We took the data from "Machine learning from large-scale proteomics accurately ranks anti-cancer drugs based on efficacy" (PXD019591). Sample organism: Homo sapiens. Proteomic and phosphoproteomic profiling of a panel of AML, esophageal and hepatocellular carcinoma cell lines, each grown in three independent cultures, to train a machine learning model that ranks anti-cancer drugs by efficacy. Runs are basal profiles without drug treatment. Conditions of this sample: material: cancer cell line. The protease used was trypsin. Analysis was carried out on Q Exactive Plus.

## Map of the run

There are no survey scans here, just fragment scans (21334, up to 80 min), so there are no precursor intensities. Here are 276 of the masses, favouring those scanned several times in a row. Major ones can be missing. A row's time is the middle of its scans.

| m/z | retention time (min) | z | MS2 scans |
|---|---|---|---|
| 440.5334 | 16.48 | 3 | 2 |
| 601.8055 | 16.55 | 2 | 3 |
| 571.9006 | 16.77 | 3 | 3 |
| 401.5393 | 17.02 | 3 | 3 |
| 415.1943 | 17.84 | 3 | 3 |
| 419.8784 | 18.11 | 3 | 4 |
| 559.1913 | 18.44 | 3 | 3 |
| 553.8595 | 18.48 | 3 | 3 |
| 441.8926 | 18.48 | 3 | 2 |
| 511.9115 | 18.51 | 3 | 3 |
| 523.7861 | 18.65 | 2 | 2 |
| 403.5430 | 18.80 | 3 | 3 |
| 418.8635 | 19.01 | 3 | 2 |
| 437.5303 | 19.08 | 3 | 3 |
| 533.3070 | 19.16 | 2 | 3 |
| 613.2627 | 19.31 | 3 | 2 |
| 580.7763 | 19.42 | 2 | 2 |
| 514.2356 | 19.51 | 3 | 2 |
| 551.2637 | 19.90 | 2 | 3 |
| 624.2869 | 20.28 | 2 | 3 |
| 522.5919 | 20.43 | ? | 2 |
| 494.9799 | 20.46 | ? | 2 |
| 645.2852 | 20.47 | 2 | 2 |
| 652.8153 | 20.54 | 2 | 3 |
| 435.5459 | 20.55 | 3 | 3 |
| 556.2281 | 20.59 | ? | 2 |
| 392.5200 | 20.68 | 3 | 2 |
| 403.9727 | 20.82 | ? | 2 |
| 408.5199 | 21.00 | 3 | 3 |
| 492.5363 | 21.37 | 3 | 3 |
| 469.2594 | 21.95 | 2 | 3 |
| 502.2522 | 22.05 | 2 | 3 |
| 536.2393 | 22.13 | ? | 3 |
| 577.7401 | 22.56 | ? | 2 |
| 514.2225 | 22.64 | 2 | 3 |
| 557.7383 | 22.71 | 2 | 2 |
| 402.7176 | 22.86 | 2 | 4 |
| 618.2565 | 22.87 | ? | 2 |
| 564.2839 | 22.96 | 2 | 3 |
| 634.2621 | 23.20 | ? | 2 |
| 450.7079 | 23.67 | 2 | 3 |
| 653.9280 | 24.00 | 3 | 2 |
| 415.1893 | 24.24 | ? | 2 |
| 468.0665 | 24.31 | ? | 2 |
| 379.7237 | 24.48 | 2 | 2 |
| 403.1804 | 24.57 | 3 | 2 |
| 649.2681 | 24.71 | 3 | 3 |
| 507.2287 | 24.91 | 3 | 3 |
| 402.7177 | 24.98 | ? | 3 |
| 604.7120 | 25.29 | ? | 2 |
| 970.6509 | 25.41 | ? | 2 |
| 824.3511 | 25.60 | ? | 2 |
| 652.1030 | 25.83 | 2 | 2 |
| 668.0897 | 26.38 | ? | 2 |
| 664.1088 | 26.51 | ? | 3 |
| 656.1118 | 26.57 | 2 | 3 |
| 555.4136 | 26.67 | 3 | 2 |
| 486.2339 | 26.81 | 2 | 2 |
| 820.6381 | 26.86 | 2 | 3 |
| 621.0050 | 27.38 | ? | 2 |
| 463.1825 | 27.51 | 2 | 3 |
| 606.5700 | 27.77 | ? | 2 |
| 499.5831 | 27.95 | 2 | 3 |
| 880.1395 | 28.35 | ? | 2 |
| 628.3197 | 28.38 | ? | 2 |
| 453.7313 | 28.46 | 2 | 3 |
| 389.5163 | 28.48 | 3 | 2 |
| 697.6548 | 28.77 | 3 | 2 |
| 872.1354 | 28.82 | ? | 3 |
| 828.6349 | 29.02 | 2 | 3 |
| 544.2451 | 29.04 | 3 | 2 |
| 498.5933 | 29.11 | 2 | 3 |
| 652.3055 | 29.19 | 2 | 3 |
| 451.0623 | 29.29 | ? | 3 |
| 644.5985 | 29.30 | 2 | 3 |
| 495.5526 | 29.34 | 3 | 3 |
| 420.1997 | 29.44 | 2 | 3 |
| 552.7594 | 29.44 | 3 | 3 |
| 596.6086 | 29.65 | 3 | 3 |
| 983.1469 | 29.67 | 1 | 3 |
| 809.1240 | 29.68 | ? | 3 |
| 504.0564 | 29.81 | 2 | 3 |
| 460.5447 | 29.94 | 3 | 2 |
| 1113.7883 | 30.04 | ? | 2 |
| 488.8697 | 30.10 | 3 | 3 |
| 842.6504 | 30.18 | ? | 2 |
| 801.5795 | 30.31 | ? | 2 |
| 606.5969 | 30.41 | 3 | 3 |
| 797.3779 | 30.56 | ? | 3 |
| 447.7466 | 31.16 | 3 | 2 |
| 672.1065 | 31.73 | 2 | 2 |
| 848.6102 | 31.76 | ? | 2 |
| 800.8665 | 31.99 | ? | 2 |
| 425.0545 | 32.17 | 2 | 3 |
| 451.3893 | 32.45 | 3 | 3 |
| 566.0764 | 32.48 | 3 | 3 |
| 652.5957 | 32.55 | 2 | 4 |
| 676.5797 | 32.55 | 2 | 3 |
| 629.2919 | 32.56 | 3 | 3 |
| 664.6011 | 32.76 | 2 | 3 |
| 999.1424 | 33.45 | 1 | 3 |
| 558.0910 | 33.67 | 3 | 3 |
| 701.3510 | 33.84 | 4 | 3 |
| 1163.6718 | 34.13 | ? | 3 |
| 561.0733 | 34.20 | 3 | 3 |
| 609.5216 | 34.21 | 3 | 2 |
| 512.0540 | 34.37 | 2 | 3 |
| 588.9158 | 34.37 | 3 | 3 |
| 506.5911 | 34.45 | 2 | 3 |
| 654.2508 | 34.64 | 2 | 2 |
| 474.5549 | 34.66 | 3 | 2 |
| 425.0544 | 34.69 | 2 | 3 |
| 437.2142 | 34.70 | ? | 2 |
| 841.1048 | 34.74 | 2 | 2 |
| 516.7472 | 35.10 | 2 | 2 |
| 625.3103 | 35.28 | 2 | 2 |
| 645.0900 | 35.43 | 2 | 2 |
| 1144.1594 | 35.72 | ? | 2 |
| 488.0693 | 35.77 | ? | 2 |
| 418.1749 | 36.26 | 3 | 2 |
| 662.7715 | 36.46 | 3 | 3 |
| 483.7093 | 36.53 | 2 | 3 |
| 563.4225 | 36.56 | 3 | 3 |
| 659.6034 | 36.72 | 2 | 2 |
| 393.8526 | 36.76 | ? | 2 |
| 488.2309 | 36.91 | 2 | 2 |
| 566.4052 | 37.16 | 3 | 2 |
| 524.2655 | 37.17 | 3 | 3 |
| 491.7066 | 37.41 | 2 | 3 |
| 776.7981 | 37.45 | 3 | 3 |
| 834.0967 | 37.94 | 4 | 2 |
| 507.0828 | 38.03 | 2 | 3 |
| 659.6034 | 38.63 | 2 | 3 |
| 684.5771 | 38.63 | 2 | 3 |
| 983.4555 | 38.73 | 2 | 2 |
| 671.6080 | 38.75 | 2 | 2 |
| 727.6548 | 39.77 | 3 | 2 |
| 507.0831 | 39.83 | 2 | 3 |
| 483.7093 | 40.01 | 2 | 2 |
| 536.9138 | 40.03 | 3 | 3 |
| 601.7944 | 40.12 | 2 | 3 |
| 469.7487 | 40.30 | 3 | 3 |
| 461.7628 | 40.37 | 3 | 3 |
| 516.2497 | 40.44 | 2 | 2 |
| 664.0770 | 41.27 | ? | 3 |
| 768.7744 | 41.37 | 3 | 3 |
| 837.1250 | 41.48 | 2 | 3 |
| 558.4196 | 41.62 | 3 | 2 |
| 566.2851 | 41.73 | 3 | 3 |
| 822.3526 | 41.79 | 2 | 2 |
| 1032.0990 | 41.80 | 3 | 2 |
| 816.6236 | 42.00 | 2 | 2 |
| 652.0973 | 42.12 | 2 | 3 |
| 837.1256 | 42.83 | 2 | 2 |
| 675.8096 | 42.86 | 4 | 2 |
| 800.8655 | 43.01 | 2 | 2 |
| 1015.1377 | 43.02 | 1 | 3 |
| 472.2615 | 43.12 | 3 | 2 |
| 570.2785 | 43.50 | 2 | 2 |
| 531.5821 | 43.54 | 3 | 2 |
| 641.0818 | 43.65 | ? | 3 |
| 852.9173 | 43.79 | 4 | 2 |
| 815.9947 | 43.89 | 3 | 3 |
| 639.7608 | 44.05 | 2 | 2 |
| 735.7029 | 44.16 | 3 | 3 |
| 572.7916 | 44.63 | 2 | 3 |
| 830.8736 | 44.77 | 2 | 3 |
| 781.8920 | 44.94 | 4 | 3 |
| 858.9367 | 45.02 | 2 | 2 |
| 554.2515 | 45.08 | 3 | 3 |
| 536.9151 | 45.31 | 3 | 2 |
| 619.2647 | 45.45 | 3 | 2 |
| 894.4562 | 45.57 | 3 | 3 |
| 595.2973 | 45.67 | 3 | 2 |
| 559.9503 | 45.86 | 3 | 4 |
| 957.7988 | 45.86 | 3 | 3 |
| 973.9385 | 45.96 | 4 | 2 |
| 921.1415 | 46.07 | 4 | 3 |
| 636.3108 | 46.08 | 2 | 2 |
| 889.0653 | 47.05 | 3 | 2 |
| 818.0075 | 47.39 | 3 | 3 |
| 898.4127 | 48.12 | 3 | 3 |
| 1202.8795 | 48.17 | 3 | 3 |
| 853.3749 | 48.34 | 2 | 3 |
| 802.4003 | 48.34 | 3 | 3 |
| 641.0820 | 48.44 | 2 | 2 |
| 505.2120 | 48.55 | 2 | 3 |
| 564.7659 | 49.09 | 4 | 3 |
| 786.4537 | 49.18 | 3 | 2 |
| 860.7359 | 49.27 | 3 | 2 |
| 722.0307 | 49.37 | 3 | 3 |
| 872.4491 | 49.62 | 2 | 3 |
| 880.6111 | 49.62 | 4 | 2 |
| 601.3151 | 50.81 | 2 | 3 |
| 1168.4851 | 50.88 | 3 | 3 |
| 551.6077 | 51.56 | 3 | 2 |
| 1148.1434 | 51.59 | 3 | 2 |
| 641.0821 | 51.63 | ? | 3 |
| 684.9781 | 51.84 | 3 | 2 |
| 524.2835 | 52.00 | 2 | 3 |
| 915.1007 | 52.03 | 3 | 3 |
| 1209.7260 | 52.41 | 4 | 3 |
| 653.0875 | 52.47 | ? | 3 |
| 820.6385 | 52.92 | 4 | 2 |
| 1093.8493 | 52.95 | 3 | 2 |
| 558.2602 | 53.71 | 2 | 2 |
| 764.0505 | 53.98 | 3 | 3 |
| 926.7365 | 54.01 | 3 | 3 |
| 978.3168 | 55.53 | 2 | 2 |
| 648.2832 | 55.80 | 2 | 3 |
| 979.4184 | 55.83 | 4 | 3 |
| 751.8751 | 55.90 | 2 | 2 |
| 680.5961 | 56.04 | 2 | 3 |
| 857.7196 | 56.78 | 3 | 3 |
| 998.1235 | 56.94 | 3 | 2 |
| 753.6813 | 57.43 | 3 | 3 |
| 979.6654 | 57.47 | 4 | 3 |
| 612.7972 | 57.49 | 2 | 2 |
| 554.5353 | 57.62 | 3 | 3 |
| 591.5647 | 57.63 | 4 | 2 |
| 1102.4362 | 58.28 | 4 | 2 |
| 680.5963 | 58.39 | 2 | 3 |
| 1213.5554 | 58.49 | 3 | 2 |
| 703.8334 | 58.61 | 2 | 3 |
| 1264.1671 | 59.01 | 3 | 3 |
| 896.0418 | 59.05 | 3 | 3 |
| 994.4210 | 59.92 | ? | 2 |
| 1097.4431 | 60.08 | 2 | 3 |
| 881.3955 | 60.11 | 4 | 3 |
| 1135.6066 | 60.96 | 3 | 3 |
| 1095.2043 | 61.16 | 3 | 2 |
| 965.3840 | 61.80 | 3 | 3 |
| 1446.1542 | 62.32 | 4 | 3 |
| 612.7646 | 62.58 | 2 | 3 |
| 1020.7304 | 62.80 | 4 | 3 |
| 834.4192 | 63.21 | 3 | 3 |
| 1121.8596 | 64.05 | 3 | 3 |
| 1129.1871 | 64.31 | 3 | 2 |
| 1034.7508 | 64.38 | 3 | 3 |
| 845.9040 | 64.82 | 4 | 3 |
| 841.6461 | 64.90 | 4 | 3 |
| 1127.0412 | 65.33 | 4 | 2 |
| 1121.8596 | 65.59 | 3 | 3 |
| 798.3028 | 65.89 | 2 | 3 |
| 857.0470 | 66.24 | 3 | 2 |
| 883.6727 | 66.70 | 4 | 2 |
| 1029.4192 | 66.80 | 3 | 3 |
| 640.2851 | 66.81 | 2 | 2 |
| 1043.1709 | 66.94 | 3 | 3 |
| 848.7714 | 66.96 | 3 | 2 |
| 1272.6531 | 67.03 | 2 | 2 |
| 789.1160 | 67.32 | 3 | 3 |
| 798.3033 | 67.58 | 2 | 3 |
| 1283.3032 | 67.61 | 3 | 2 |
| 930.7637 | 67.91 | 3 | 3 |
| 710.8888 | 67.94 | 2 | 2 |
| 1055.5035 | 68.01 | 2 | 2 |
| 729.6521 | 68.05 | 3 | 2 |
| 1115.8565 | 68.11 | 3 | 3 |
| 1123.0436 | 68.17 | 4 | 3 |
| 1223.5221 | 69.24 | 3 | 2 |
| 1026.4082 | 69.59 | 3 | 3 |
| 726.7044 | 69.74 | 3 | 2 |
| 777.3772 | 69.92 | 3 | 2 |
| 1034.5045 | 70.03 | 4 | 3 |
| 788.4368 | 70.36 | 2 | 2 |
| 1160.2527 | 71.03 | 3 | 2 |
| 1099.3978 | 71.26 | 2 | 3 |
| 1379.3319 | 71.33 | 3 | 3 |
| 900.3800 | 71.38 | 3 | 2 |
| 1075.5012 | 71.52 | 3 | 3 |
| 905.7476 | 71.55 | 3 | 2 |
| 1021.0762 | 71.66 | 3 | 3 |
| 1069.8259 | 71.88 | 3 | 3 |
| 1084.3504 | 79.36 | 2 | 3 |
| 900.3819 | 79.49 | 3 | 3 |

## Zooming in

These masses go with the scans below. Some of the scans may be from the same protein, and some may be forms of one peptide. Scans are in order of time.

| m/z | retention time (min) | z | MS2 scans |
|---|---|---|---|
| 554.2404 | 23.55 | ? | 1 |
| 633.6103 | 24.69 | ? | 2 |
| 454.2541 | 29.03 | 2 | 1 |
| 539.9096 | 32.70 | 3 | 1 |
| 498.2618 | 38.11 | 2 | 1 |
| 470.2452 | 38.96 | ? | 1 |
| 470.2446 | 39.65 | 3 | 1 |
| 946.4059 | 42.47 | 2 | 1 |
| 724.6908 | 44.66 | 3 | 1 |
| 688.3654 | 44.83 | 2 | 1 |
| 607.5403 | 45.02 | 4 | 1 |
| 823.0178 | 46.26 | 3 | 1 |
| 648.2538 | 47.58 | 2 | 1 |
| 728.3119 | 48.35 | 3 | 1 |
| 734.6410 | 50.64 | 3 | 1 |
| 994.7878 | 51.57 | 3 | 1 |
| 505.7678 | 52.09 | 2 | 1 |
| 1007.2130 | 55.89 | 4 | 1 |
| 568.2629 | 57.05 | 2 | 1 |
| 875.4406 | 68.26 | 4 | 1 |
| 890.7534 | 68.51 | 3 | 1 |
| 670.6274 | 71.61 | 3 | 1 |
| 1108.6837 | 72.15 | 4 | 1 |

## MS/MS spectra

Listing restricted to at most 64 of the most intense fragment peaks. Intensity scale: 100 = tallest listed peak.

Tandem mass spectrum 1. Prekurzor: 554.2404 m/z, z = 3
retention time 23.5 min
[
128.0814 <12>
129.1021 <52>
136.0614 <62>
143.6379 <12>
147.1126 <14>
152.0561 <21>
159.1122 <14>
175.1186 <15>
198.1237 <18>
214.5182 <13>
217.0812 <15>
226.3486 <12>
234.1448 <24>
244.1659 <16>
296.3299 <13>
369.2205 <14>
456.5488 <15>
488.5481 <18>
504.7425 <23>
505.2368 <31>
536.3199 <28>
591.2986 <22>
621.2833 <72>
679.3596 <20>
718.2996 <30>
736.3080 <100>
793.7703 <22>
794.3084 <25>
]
Fragment ions:
y_1 147.1126
y_2 234.1448
y_6 621.2833
y_7 736.3080
y_1-H2O 129.1021
y_7-H2O 718.2996
b_2-H2O 198.1237
b_8-H2O 794.3084
Sequence: KSS(+79.97)PSTGSLDSGNESK 45%; alternatively KS(+79.97)SPSTGSLDSGNESK 20%; alternatively KSSPS(+79.97)TGSLDSGNESK 15%; alternatively KSSPST(+79.97)GSLDSGNESK 5%
Same sequence; the site is what is uncertain.
Protein: Arf-GAP with coiled-coil, ANK repeat and PH domain-containing protein 2 (ACAP2, Q15057)

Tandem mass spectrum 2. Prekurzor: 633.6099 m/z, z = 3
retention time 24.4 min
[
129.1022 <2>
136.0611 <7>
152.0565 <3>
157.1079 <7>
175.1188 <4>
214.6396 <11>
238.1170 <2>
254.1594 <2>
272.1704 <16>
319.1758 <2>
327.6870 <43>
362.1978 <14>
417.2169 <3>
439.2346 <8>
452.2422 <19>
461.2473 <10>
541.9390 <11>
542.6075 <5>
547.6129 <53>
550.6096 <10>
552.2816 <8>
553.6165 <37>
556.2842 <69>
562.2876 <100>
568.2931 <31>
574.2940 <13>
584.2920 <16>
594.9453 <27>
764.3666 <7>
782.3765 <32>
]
Fragment ions:
y_1 175.1188
y_2 272.1704
y_3++ 214.6396
y_5++ 327.6870
b_2 254.1594
y_1-H2O 157.1079
y_5-NH3++ 319.1758
y_6-H3PO4++ 362.1978
y_8-H3PO4++ 461.2473
b_8-H3PO4 782.3765
Sequence: RPAEATSS(+79.97)PTS(+79.97)PERPR 75%; alternatively RPAEATS(+79.97)SPTS(+79.97)PERPR 5%; alternatively RPAEAT(+79.97)SSPTS(+79.97)PERPR 5%
Same sequence; the site is what is uncertain.
Protein: Multiple myeloma tumor-associated protein 2 (MMTAG2, Q9BU76)

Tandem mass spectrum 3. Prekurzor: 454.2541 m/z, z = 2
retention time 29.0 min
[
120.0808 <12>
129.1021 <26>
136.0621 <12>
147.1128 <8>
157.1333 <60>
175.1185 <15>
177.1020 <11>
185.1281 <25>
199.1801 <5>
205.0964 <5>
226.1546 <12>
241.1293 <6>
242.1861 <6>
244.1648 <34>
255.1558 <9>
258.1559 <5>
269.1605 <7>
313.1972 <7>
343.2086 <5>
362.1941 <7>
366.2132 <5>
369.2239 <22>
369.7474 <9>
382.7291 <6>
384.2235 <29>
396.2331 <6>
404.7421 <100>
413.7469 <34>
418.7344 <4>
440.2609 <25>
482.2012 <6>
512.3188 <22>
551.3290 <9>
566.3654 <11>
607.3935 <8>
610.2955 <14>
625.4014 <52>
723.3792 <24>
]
Fragment ions:
y_1 147.1128
y_2 244.1648
y_4 482.2012
y_5 610.2955
y_6 723.3792
y_6++ 362.1941
y_7++ 418.7344
b_2 185.1281
y_1-H2O 129.1021
y_2-H2O 226.1546
y_4-H3PO4 384.2235
y_5-H3PO4 512.3188
y_6-H3PO4 625.4014
y_7-H3PO4++ 369.7474
b_6-H3PO4 566.3654
a_2 157.1333
int. LK 242.1861
Sequence: ALLKAS(+79.97)PK 99%
Protein: Large ribosomal subunit protein eL14 (RPL14, P50914)

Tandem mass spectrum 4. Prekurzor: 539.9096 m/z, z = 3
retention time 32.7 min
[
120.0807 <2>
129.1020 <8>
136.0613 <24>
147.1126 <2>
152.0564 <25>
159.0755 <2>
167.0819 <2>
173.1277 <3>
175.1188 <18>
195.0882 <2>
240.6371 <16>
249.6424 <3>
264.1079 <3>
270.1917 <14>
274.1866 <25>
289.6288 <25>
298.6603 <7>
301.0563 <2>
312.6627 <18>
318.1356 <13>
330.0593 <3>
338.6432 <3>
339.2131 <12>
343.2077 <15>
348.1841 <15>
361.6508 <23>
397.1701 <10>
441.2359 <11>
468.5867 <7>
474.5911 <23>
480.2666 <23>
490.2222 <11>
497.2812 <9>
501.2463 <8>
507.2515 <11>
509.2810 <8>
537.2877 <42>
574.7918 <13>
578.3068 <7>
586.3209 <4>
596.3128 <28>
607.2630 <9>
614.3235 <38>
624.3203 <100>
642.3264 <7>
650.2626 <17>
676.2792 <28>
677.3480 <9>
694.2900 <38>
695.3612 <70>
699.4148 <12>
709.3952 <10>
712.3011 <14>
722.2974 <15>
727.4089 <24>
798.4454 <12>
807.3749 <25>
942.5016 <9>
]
Fragment ions:
y_1 175.1188
y_2 274.1866
y_4++ 289.6288
y_5++ 318.1356
y_6 722.2974
y_6++ 361.6508
y_7++ 397.1701
b_2 270.1917
b_6 712.3011
y_3-H3PO4 343.2077
y_4-H3PO4 480.2666
y_4-H3PO4++ 240.6371
y_5-H3PO4 537.2877
y_6-H3PO4 624.3203
y_6-H3PO4++ 312.6627
y_7-H3PO4 695.3612
y_7-H3PO4++ 348.1841
b_3-H3PO4 339.2131
b_5-H2O 607.2630
b_6-H3PO4 614.3235
b_6-H2O 694.2900
b_7-H3PO4 727.4089
b_7-H2O 807.3749
b_8-H3PO4 798.4454
b_10-H3PO4 942.5016
precursor-H3PO4+++ 507.2515
int. AS 159.0755
int. GH 195.0882
Sequence: RLS(+79.97)STSLASGHS(+79.97)VR 80%; alternatively RLSS(+79.97)TSLASGHS(+79.97)VR 20%
Same sequence; the site is what is uncertain.
Protein: Serine/threonine-protein kinase D2 (PRKD2, Q9BZL6)

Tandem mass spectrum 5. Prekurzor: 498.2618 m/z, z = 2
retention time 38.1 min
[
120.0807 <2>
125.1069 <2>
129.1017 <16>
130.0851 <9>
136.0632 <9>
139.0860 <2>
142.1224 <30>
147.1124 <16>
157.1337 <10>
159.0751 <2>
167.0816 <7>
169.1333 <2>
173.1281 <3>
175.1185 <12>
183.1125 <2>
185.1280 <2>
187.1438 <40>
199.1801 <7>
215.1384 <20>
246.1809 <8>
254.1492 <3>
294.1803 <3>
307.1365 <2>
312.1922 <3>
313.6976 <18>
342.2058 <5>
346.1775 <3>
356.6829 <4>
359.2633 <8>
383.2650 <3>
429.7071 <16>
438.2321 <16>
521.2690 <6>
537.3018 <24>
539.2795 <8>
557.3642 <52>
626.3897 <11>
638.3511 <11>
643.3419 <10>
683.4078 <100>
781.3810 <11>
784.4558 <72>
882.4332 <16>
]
Fragment ions:
y_1 147.1124
y_2 246.1809
y_3 359.2633
y_5 557.3642
y_7 781.3810
y_8 882.4332
b_2 215.1384
y_1-H2O 129.1017
y_1-NH3 130.0851
y_6-H3PO4 626.3897
y_6-H3PO4++ 313.6976
y_7-H3PO4 683.4078
y_7-H3PO4++ 342.2058
y_8-H3PO4 784.4558
b_3-H2O 254.1492
b_5-H3PO4 438.2321
b_6-H3PO4 539.2795
a_2 187.1438
int. TG 159.0751
int. PTL-H2O 294.1803
int. PTL 312.1922
Sequence: ITGS(+79.97)PTLVK 99%
Protein: Forkhead box protein P2 (FOXP2, O15409)

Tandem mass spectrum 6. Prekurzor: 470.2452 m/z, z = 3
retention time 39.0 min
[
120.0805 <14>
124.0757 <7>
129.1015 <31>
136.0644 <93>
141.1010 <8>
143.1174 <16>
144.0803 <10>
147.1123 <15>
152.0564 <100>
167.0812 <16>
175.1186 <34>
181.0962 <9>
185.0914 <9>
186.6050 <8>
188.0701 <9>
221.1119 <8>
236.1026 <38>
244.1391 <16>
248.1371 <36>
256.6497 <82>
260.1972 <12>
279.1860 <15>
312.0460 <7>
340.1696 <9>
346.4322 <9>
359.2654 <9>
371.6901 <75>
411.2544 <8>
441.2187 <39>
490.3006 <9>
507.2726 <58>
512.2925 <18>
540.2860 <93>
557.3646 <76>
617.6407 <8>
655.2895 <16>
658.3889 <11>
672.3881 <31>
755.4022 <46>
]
Fragment ions:
y_1 147.1123
y_2 260.1972
y_3 359.2654
y_5 557.3646
y_5++ 279.1860
y_6 672.3881
b_2 244.1391
b_3++ 186.6050
y_1-H2O 129.1015
b_4-H3PO4 441.2187
b_4-H3PO4++ 221.1119
b_5-H3PO4 540.2860
Sequence: RSQS(+79.97)VVDPTVLK 95%; alternatively RS(+79.97)QSVVDPTVLK 5%
Same sequence; the site is what is uncertain.
Protein: Clavesin-2 (CLVS2, Q5SYC1)

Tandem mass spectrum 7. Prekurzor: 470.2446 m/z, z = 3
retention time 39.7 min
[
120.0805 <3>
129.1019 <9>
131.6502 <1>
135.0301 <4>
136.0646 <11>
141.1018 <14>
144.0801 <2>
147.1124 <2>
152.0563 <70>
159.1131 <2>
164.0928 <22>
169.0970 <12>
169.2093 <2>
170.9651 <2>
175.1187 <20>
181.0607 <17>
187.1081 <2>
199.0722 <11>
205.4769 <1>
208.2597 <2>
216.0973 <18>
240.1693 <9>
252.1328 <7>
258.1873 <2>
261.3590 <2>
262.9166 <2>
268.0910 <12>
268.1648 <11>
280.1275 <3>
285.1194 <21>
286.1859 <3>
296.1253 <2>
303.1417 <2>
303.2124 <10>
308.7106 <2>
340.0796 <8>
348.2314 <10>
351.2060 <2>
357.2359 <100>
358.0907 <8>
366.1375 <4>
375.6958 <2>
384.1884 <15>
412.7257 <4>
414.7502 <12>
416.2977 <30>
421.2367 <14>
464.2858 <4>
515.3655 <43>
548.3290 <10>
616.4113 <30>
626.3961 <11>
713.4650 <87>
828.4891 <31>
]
Fragment ions:
y_1 175.1187
y_2 303.2124
y_3 416.2977
y_4 515.3655
y_4++ 258.1873
y_5 616.4113
y_5++ 308.7106
y_6 713.4650
y_6++ 357.2359
y_7 828.4891
y_7++ 414.7502
y_8++ 464.2858
b_2 216.0973
y_2-NH3 286.1859
y_6-H2O++ 348.2314
y_10-H3PO4++ 548.3290
b_2-NH3 199.0722
b_3-H3PO4 285.1194
b_4-H3PO4 384.1884
Sequence: SQS(+79.97)VVDPTVLKR 99%
Protein: Clavesin-2 (CLVS2, Q5SYC1)

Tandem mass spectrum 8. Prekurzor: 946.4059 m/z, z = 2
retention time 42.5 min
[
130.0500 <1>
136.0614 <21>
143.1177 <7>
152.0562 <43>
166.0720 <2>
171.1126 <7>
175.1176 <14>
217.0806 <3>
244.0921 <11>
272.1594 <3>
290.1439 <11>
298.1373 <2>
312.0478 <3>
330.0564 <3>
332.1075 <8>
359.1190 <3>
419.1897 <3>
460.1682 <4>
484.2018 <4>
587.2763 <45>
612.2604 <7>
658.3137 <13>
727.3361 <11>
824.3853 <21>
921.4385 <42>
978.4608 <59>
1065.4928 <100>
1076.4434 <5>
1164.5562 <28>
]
Fragment ions:
y_1 175.1176
y_2 290.1439
y_3 419.1897
y_5 587.2763
y_6 658.3137
y_10 1076.4434
b_2 171.1126
b_3 272.1594
y_7-H3PO4 727.3361
y_8-H3PO4 824.3853
y_9-H3PO4 921.4385
y_10-H3PO4 978.4608
y_11-H3PO4 1065.4928
y_12-H3PO4 1164.5562
b_5-H2O 484.2018
b_6-H2O 612.2604
a_2 143.1177
int. TD 217.0806
int. DQ 244.0921
int. PAE 298.1373
int. TDD 332.1075
int. DDQ 359.1190
int. TDDQ 460.1682
Sequence: GLTDDQVSGPPS(+79.97)APAEDR 99%
Protein: Protein TFG (TFG, Q92734)

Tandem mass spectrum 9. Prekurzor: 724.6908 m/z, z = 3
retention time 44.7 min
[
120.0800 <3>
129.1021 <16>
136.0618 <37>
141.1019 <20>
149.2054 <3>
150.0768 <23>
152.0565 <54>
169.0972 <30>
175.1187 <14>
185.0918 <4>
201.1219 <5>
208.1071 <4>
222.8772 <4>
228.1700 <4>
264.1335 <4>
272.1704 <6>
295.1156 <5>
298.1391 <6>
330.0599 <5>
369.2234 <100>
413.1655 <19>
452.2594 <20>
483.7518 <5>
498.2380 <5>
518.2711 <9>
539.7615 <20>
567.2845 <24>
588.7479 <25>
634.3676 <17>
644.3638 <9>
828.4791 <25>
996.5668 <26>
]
Fragment ions:
y_1 175.1187
y_2 272.1704
y_3 369.2234
y_10++ 588.7479
b_2 228.1700
b_6 644.3638
b_8 828.4791
b_10 996.5668
y_4-H3PO4 452.2594
y_5-H3PO4 567.2845
y_10-H3PO4++ 539.7615
int. AP-CO 141.1019
int. AP 169.0972
int. SI 201.1219
int. PAE 298.1391
int. PAED 413.1655
Sequence: VKESSIIAPAPAEDVDT(+79.97)PPR 90%
Protein: Histone-lysine N-methyltransferase EZH2 (EZH2, Q15910)

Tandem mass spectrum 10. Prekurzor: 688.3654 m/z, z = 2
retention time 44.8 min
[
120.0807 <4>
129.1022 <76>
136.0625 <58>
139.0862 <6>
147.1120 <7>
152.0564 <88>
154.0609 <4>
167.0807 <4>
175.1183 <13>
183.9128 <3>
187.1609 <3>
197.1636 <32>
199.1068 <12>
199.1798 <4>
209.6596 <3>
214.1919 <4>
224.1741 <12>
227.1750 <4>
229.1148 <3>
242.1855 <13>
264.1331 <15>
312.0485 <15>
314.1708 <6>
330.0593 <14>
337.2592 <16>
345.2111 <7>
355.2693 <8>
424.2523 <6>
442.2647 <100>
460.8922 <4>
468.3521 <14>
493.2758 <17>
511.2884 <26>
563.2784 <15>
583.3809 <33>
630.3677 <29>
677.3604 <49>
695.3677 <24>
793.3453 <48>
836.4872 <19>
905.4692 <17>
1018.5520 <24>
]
Fragment ions:
y_1 147.1120
y_3 345.2111
y_4 442.2647
y_7 793.3453
b_2 242.1855
b_3 355.2693
b_4 468.3521
b_5 583.3809
y_1-H2O 129.1022
y_4-H2O 424.2523
y_5-H3PO4 511.2884
y_7-H3PO4 695.3677
b_2-H2O 224.1741
b_3-H2O 337.2592
b_8-H3PO4 836.4872
a_2 214.1919
Sequence: KLLLDPSS(+79.97)PPTK 95%
Protein: Ragulator complex protein LAMTOR1 (LAMTOR1, Q6IAA8)

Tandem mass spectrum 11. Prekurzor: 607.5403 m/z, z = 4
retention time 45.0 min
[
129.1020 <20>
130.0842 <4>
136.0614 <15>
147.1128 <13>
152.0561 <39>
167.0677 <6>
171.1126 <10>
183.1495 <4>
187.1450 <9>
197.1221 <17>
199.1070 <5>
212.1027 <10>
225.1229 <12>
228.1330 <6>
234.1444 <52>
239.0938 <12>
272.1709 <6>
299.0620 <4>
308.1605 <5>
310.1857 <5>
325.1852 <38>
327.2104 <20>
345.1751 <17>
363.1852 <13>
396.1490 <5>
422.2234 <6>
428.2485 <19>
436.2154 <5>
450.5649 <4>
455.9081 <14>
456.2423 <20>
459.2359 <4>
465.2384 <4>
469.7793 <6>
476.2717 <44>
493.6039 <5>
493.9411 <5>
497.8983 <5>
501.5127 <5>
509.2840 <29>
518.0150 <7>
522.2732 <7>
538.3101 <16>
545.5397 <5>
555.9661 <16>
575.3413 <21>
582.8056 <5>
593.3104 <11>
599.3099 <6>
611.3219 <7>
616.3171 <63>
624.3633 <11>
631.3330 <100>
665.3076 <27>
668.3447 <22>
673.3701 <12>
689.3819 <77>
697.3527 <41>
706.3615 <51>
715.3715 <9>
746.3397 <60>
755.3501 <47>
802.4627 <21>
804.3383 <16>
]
Fragment ions:
y_1 147.1128
y_2 234.1444
y_3 363.1852
y_4 476.2717
y_5 575.3413
y_6 689.3819
y_7 802.4627
b_3 327.2104
b_5 538.3101
y_1-H2O 129.1020
y_1-NH3 130.0842
y_3-H2O 345.1751
b_3-NH3 310.1857
b_12-H3PO4++ 665.3076
b_14-H2O++ 804.3383
int. LPN 325.1852
int. TINV 428.2485
int. NVLE 456.2423
Sequence: GRLPNNS(+79.97)S(+79.97)RPSTPTINVLESK 20%; alternatively GRLPNNSS(+79.97)RPST(+79.97)PTINVLESK 20%; alternatively GRLPNNS(+79.97)SRPST(+79.97)PTINVLESK 20%; alternatively GRLPNNSSRPS(+79.97)T(+79.97)PTINVLESK 10%
Same sequence; the site is what is uncertain.
Protein: Histone-lysine N-methyltransferase EZH2 (EZH2, Q15910), if the peptide is right

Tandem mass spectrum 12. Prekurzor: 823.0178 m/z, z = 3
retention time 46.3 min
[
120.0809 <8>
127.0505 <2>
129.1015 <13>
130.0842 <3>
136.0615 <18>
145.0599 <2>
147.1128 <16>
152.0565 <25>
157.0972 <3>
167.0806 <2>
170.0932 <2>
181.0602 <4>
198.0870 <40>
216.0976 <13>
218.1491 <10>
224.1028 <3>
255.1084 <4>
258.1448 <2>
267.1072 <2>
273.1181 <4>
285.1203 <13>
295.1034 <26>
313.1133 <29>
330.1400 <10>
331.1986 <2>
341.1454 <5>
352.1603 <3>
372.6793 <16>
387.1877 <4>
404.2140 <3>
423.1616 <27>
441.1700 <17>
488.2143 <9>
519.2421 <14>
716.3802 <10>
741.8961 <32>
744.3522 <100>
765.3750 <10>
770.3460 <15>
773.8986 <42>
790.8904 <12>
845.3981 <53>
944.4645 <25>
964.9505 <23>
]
Fragment ions:
y_1 147.1128
y_3 404.2140
y_4 519.2421
y_6 744.3522
y_6++ 372.6793
y_7 845.3981
y_8 944.4645
b_4 313.1133
b_5 441.1700
y_1-H2O 129.1015
y_1-NH3 130.0842
y_2-H2O 258.1448
y_3-NH3 387.1877
y_18-H3PO4++ 964.9505
b_4-H2O 295.1034
b_5-H2O 423.1616
a_3 198.0870
a_4 285.1203
int. GS-H2O 127.0505
int. GS 145.0599
int. SQ 216.0976
int. GSQ-H2O 255.1084
int. GSQ 273.1181
int. GGSQ 330.1400
int. PQD 341.1454
imm. F 120.0809
Sequence: (-17.03)-QGGSQPSSFS(+79.97)PGQSQVTPQDQEK 55%; alternatively (-17.03)-QGGSQPSSFSPGQS(+79.97)QVTPQDQEK 20%; alternatively (-17.03)-QGGSQPSS(+79.97)FSPGQSQVTPQDQEK 5%
Same sequence; the site is what is uncertain.
Protein: Cleavage stimulation factor subunit 2 tau variant (CSTF2T, Q9H0L4)

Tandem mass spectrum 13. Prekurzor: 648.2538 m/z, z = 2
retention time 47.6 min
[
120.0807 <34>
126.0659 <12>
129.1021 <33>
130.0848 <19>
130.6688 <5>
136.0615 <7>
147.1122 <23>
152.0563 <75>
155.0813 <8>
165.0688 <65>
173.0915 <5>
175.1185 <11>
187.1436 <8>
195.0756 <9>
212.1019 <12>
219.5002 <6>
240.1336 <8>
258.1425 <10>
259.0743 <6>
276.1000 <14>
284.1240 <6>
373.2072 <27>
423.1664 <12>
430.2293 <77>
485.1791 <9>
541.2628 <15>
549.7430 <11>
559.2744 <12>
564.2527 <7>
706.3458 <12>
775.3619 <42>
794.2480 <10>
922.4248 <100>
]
Fragment ions:
y_1 147.1122
y_3 373.2072
y_4 430.2293
y_5 559.2744
y_6 706.3458
b_2 276.1000
b_3 423.1664
y_1-H2O 129.1021
y_1-NH3 130.0848
y_2-H2O 258.1425
y_5-H2O 541.2628
y_7-H3PO4 775.3619
y_8-H3PO4 922.4248
b_2-CH4SO 212.1019
b_2-NH3 259.0743
int. GP 155.0813
int. EGP 284.1240
imm. F 120.0807
Sequence: M(+15.99)QFS(+79.97)FEGPEK 99%
Protein: IQ motif and SEC7 domain-containing protein 1 (IQSEC1, Q6DN90)

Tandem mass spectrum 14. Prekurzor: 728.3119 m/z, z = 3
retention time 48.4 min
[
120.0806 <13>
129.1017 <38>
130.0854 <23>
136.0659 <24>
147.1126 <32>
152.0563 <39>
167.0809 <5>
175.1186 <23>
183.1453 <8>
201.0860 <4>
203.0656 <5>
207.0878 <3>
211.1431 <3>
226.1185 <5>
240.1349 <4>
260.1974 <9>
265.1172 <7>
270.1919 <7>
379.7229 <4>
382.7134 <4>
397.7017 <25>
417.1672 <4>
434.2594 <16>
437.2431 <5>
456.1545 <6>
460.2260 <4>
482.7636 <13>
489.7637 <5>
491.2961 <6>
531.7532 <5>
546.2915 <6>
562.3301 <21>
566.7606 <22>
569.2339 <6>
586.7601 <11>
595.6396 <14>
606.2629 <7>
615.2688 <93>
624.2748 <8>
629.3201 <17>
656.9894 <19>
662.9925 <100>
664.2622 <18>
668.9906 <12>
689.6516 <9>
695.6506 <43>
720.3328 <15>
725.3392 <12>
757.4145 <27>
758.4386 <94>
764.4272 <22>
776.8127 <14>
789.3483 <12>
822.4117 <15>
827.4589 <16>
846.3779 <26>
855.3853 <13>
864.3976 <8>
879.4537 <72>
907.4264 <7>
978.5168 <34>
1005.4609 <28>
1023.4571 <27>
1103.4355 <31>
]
Fragment ions:
y_1 147.1126
y_2 260.1974
y_4 434.2594
y_8 758.4386
y_8++ 379.7229
y_10++ 531.7532
b_2 203.0656
b_6 720.3328
y_1-H2O 129.1017
y_1-NH3 130.0854
y_9-H3PO4 827.4589
y_9-H2O 907.4264
y_10-H3PO4++ 482.7636
b_7-H3PO4 789.3483
b_9-H3PO4 1023.4571
b_11-H3PO4++ 664.2622
b_14-H3PO4++ 776.8127
precursor-H3PO4+++ 695.6506
int. PGA 226.1185
imm. F 120.0806
Sequence: SDVFRDS(+79.97)FSHS(+79.97)PGAVSSLK 80%; alternatively SDVFRDSFS(+79.97)HS(+79.97)PGAVSSLK 15%
Same sequence; the site is what is uncertain.
Protein: WD repeat and coiled-coil-containing protein (WDCP, Q9H6R7)

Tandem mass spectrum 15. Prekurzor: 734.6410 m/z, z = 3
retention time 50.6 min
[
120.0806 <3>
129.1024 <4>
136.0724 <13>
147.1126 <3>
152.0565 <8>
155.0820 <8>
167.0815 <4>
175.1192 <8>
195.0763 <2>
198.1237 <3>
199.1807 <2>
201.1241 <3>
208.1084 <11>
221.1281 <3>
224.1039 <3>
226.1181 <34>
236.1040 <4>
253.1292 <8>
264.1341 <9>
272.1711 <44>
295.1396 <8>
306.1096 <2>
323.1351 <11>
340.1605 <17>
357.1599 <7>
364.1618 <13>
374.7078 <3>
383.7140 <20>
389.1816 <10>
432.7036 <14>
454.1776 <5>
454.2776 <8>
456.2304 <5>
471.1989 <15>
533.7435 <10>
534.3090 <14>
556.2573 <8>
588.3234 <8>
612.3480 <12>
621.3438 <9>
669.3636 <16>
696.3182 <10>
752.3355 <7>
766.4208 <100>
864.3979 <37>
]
Fragment ions:
y_1 175.1192
y_2 272.1711
y_8 864.3979
y_8++ 432.7036
b_3 340.1605
b_4 471.1989
b_6 696.3182
y_4-H3PO4 454.2776
y_6-H3PO4 612.3480
y_7-H3PO4 669.3636
y_8-H3PO4 766.4208
y_8-H3PO4++ 383.7140
b_2-NH3 195.0763
b_3-NH3 323.1351
b_4-NH3 454.1776
int. PG 155.0820
int. PQ-CO 198.1237
int. PQ 226.1181
int. PQM 357.1599
int. PQY 389.1816
Sequence: NPQMPQYSS(+79.97)PQPGSALS(+79.97)PR 70%; alternatively NPQMPQYS(+79.97)SPQPGSALS(+79.97)PR 25%
Same sequence; the site is what is uncertain.
Protein: AT-rich interactive domain-containing protein 1A (ARID1A, O14497)

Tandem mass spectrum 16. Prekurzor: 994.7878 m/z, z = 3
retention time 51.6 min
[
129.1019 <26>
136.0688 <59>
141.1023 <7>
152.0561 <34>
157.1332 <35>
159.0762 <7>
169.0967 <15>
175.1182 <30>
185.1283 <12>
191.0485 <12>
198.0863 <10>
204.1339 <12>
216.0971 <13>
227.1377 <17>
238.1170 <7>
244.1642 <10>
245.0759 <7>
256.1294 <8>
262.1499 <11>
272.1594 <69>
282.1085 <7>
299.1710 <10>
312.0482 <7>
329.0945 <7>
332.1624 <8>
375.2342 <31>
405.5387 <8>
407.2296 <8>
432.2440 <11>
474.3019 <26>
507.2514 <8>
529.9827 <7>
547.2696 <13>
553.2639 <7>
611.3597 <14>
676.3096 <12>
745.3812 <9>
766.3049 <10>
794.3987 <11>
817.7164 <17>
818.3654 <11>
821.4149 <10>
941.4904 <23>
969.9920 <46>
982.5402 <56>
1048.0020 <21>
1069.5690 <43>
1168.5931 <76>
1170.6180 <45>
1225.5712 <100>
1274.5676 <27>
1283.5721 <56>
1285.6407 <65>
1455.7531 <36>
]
Fragment ions:
y_1 175.1182
y_2 262.1499
y_3 375.2342
y_4 474.3019
y_5 611.3597
y_10 982.5402
y_11 1069.5690
y_12 1170.6180
y_13 1285.6407
y_15 1455.7531
y_17++ 821.4149
y_20++ 969.9920
b_2 185.1283
b_3 299.1710
y_26-NH3++ 1283.5721
a_2 157.1332
int. NT-H2O 198.0863
int. NT 216.0971
int. SLA 272.1594
Sequence: ALNTTDSSSS(+79.97)PSLADGIDTSGGGSIHVISR 35%; alternatively ALNTTDSS(+79.97)SSPSLADGIDTSGGGSIHVISR 15%; alternatively ALNTTDS(+79.97)SSSPSLADGIDTSGGGSIHVISR 15%; alternatively ALNTTDSSS(+79.97)SPSLADGIDTSGGGSIHVISR 10%
Same sequence; the site is what is uncertain.
Protein: Nuclear receptor subfamily 2 group C member 2 (NR2C2, P49116), if the peptide is right

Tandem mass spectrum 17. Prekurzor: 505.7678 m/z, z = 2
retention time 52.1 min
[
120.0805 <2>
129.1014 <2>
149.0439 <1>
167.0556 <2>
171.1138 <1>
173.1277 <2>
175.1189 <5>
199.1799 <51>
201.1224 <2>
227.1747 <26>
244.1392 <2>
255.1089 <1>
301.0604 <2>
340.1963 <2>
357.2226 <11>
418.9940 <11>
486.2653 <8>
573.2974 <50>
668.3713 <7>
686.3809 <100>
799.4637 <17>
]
Fragment ions: none made
Sequence: no reliable match

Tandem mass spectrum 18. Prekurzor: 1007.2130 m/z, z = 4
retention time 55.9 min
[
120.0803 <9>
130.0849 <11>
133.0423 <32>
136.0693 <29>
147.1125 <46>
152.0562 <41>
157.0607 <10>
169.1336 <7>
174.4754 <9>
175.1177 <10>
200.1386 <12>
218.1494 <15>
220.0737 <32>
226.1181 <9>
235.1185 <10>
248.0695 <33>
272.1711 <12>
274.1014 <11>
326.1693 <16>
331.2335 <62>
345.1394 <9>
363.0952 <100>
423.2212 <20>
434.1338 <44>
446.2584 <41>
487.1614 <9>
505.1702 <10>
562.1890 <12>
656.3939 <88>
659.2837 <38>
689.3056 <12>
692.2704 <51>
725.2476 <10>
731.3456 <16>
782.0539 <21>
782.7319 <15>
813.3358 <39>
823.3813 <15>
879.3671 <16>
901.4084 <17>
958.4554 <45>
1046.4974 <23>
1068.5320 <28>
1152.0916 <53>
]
Fragment ions:
y_1 147.1125
y_2 218.1494
y_3 331.2335
y_4 446.2584
y_6 656.3939
y_21+++ 782.0539
b_2 248.0695
b_3 363.0952
b_4 434.1338
b_5 505.1702
b_6 562.1890
b_7 725.2476
b_13++ 692.2704
b_15++ 813.3358
y_1-NH3 130.0849
y_2-H2O 200.1386
y_22-H3PO4++ 1152.0916
b_5-H2O 487.1614
a_1 133.0423
a_2 220.0737
int. PH 235.1185
int. SDA 274.1014
int. PLD 326.1693
int. SDAA 345.1394
int. PPLD 423.2212
int. PHATHD 659.2837
Sequence: C(+57.02)SDAAGYPHATHDLEGPPLDAYSIQGQHTIS(+79.97)PLDLAK 85%
Protein: Poly(rC)-binding protein 1 (PCBP1, Q15365)

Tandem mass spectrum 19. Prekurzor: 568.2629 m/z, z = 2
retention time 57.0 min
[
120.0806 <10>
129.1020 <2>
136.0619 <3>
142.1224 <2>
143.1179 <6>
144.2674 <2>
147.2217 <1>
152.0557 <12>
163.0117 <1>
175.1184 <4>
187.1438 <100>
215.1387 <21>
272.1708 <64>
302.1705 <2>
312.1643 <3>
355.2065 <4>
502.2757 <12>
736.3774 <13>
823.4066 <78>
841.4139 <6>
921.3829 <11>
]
Fragment ions:
y_1 175.1184
y_2 272.1708
y_7 921.3829
b_2 215.1387
b_3 302.1705
y_3-H3PO4 355.2065
y_4-H3PO4 502.2757
y_6-H3PO4 736.3774
y_7-H3PO4 823.4066
a_2 187.1438
imm. F 120.0806
Sequence: TLSSFFT(+79.97)PR 98%
Protein: DNA ligase 1 (LIG1, P18858)

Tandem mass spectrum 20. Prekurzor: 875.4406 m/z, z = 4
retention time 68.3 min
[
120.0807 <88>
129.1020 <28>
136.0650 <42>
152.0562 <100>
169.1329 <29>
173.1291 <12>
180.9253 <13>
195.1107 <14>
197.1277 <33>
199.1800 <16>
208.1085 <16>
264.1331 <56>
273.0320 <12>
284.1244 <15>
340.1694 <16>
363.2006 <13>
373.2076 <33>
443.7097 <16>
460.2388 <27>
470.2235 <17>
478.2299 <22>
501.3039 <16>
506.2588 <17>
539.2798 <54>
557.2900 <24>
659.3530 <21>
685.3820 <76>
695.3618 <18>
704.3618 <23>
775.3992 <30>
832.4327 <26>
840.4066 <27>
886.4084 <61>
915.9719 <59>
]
Fragment ions:
y_3 373.2076
y_4 460.2388
y_5 557.2900
y_6 704.3618
y_7 775.3992
y_1-H2O 129.1020
y_5-H2O 539.2798
b_3-H2O++ 169.1329
int. GEP 284.1244
int. PPPA 363.2006
int. PADVS 470.2235
int. PPPAD 478.2299
imm. F 120.0807
Sequence: KILDPNTGEPAPVLSS(+79.97)PPPADVSTFLAFPSPEK 20%; alternatively KILDPNT(+79.97)GEPAPVLSSPPPADVSTFLAFPSPEK 15%; alternatively KILDPNTGEPAPVLSSPPPADVS(+79.97)TFLAFPSPEK 10%; alternatively KILDPNTGEPAPVLS(+79.97)SPPPADVSTFLAFPSPEK 5%
Same sequence; the site is what is uncertain.
Protein: Ran GTPase-activating protein 1 (RANGAP1, P46060), if the peptide is right

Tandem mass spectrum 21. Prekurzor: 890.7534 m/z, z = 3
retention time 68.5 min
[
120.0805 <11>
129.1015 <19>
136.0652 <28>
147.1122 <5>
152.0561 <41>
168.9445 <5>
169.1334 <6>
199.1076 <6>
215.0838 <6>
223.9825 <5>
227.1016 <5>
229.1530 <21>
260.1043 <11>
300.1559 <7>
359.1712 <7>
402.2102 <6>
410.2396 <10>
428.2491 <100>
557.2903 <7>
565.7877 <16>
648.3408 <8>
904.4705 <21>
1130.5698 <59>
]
Fragment ions:
y_1 147.1122
y_4 428.2491
y_5 557.2903
y_8 904.4705
y_10 1130.5698
y_10++ 565.7877
b_3 260.1043
b_4 359.1712
y_1-H2O 129.1015
y_4-H2O 410.2396
int. TP 199.1076
int. PE 227.1016
imm. F 120.0805
Sequence: GAMVASFS(+79.97)PAAGQLATPESFIEPPSK 55%; alternatively GAMVASFSPAAGQLAT(+79.97)PESFIEPPSK 20%; alternatively GAMVAS(+79.97)FSPAAGQLATPESFIEPPSK 15%
Same sequence; the site is what is uncertain.
Protein: mRNA-decapping enzyme 1A (DCP1A, Q9NPI6)

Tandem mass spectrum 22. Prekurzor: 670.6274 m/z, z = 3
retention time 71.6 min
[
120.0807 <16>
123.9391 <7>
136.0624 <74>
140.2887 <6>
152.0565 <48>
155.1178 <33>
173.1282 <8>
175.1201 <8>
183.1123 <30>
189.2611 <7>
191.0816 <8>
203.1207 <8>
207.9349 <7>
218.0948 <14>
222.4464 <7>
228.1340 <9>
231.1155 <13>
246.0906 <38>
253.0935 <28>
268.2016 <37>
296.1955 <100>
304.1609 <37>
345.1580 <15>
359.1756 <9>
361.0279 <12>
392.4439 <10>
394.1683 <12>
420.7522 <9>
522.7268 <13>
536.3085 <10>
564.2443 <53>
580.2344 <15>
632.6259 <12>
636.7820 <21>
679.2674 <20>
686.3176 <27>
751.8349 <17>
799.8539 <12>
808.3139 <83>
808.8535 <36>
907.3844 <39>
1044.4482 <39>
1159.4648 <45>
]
Fragment ions:
y_1 175.1201
y_2 304.1609
y_4 564.2443
y_5 679.2674
y_6 808.3139
y_7 907.3844
y_8 1044.4482
y_8++ 522.7268
y_9 1159.4648
y_9++ 580.2344
y_10++ 636.7820
y_11++ 686.3176
y_12++ 751.8349
y_13++ 808.8535
b_3 394.1683
y_13-H2O++ 799.8539
b_2-H3PO4 183.1123
b_3-H3PO4 296.1955
a_2 253.0935
int. MV-CO 203.1207
int. NM-CO 218.0948
int. IN 228.1340
int. MV 231.1155
int. NM 246.0906
int. NMV 345.1580
int. INM 359.1756
Sequence: S(+79.97)LINMVLDHVEDMEER 99%
Protein: DNA excision repair protein ERCC-6-like (ERCC6L, Q2NKX8)

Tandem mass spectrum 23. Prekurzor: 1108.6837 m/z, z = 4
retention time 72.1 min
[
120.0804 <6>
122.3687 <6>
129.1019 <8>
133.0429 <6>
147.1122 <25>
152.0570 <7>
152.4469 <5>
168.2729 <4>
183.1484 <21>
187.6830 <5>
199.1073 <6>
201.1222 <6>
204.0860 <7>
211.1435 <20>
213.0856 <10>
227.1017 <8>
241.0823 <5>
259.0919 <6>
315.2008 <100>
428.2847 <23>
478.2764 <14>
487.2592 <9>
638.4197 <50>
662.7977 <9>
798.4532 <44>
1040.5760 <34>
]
Fragment ions: none made
Sequence: none found

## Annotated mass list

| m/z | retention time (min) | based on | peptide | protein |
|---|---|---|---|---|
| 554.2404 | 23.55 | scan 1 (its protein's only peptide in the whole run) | KSS(+79.97)PSTGSLDSGNESK (site uncertain) | ACAP2 (rests on one peptide) |
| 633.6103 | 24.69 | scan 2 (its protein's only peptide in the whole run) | RPAEATSS(+79.97)PTS(+79.97)PERPR (site uncertain) | MMTAG2 (rests on one peptide) |
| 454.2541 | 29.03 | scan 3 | ALLKAS(+79.97)PK | RPL14 |
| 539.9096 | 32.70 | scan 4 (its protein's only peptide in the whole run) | RLS(+79.97)STSLASGHS(+79.97)VR (site uncertain) | PRKD2 (rests on one peptide) |
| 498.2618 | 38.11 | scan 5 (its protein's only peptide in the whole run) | ITGS(+79.97)PTLVK | FOXP2 (rests on one peptide) |
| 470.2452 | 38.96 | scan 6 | RSQS(+79.97)VVDPTVLK (site uncertain) | CLVS2 |
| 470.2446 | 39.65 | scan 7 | SQS(+79.97)VVDPTVLKR | CLVS2 |
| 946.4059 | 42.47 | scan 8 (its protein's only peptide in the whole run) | GLTDDQVSGPPS(+79.97)APAEDR | TFG (rests on one peptide) |
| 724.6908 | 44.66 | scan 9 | VKESSIIAPAPAEDVDT(+79.97)PPR | EZH2 |
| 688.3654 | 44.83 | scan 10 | KLLLDPSS(+79.97)PPTK | LAMTOR1 |
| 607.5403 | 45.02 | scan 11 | GRLPNNS(+79.97)S(+79.97)RPSTPTINVLESK (only a guess) | EZH2, if the peptide is right |
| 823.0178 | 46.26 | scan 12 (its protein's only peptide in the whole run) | (-17.03)-QGGSQPSSFS(+79.97)PGQSQVTPQDQEK (site uncertain) | CSTF2T (rests on one peptide) |
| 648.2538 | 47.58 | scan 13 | M(+15.99)QFS(+79.97)FEGPEK | IQSEC1 |
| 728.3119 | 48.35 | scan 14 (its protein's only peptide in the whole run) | SDVFRDS(+79.97)FSHS(+79.97)PGAVSSLK (site uncertain) | WDCP (rests on one peptide) |
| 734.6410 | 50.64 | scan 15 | NPQMPQYSS(+79.97)PQPGSALS(+79.97)PR (site uncertain) | ARID1A |
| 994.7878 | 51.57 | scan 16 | ALNTTDSSSS(+79.97)PSLADGIDTSGGGSIHVISR (only a guess) | NR2C2, if the peptide is right |
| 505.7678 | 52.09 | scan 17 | not assigned | - |
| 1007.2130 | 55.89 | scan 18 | C(+57.02)SDAAGYPHATHDLEGPPLDAYSIQGQHTIS(+79.97)PLDLAK | PCBP1 |
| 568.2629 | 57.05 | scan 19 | TLSSFFT(+79.97)PR | LIG1 |
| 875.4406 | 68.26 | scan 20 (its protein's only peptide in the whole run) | KILDPNTGEPAPVLSS(+79.97)PPPADVSTFLAFPSPEK (only a guess) | RANGAP1, if the peptide is right (rests on one peptide) |
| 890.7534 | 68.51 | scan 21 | GAMVASFS(+79.97)PAAGQLATPESFIEPPSK (site uncertain) | DCP1A |
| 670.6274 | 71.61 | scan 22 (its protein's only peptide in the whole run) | S(+79.97)LINMVLDHVEDMEER | ERCC6L (rests on one peptide) |
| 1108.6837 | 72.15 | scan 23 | not assigned | - |

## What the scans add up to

- Scans 6 and 7: 2 peptides of Clavesin-2 (CLVS2, Q5SYC1). These scans cover residues 299-311 of its 327 residues.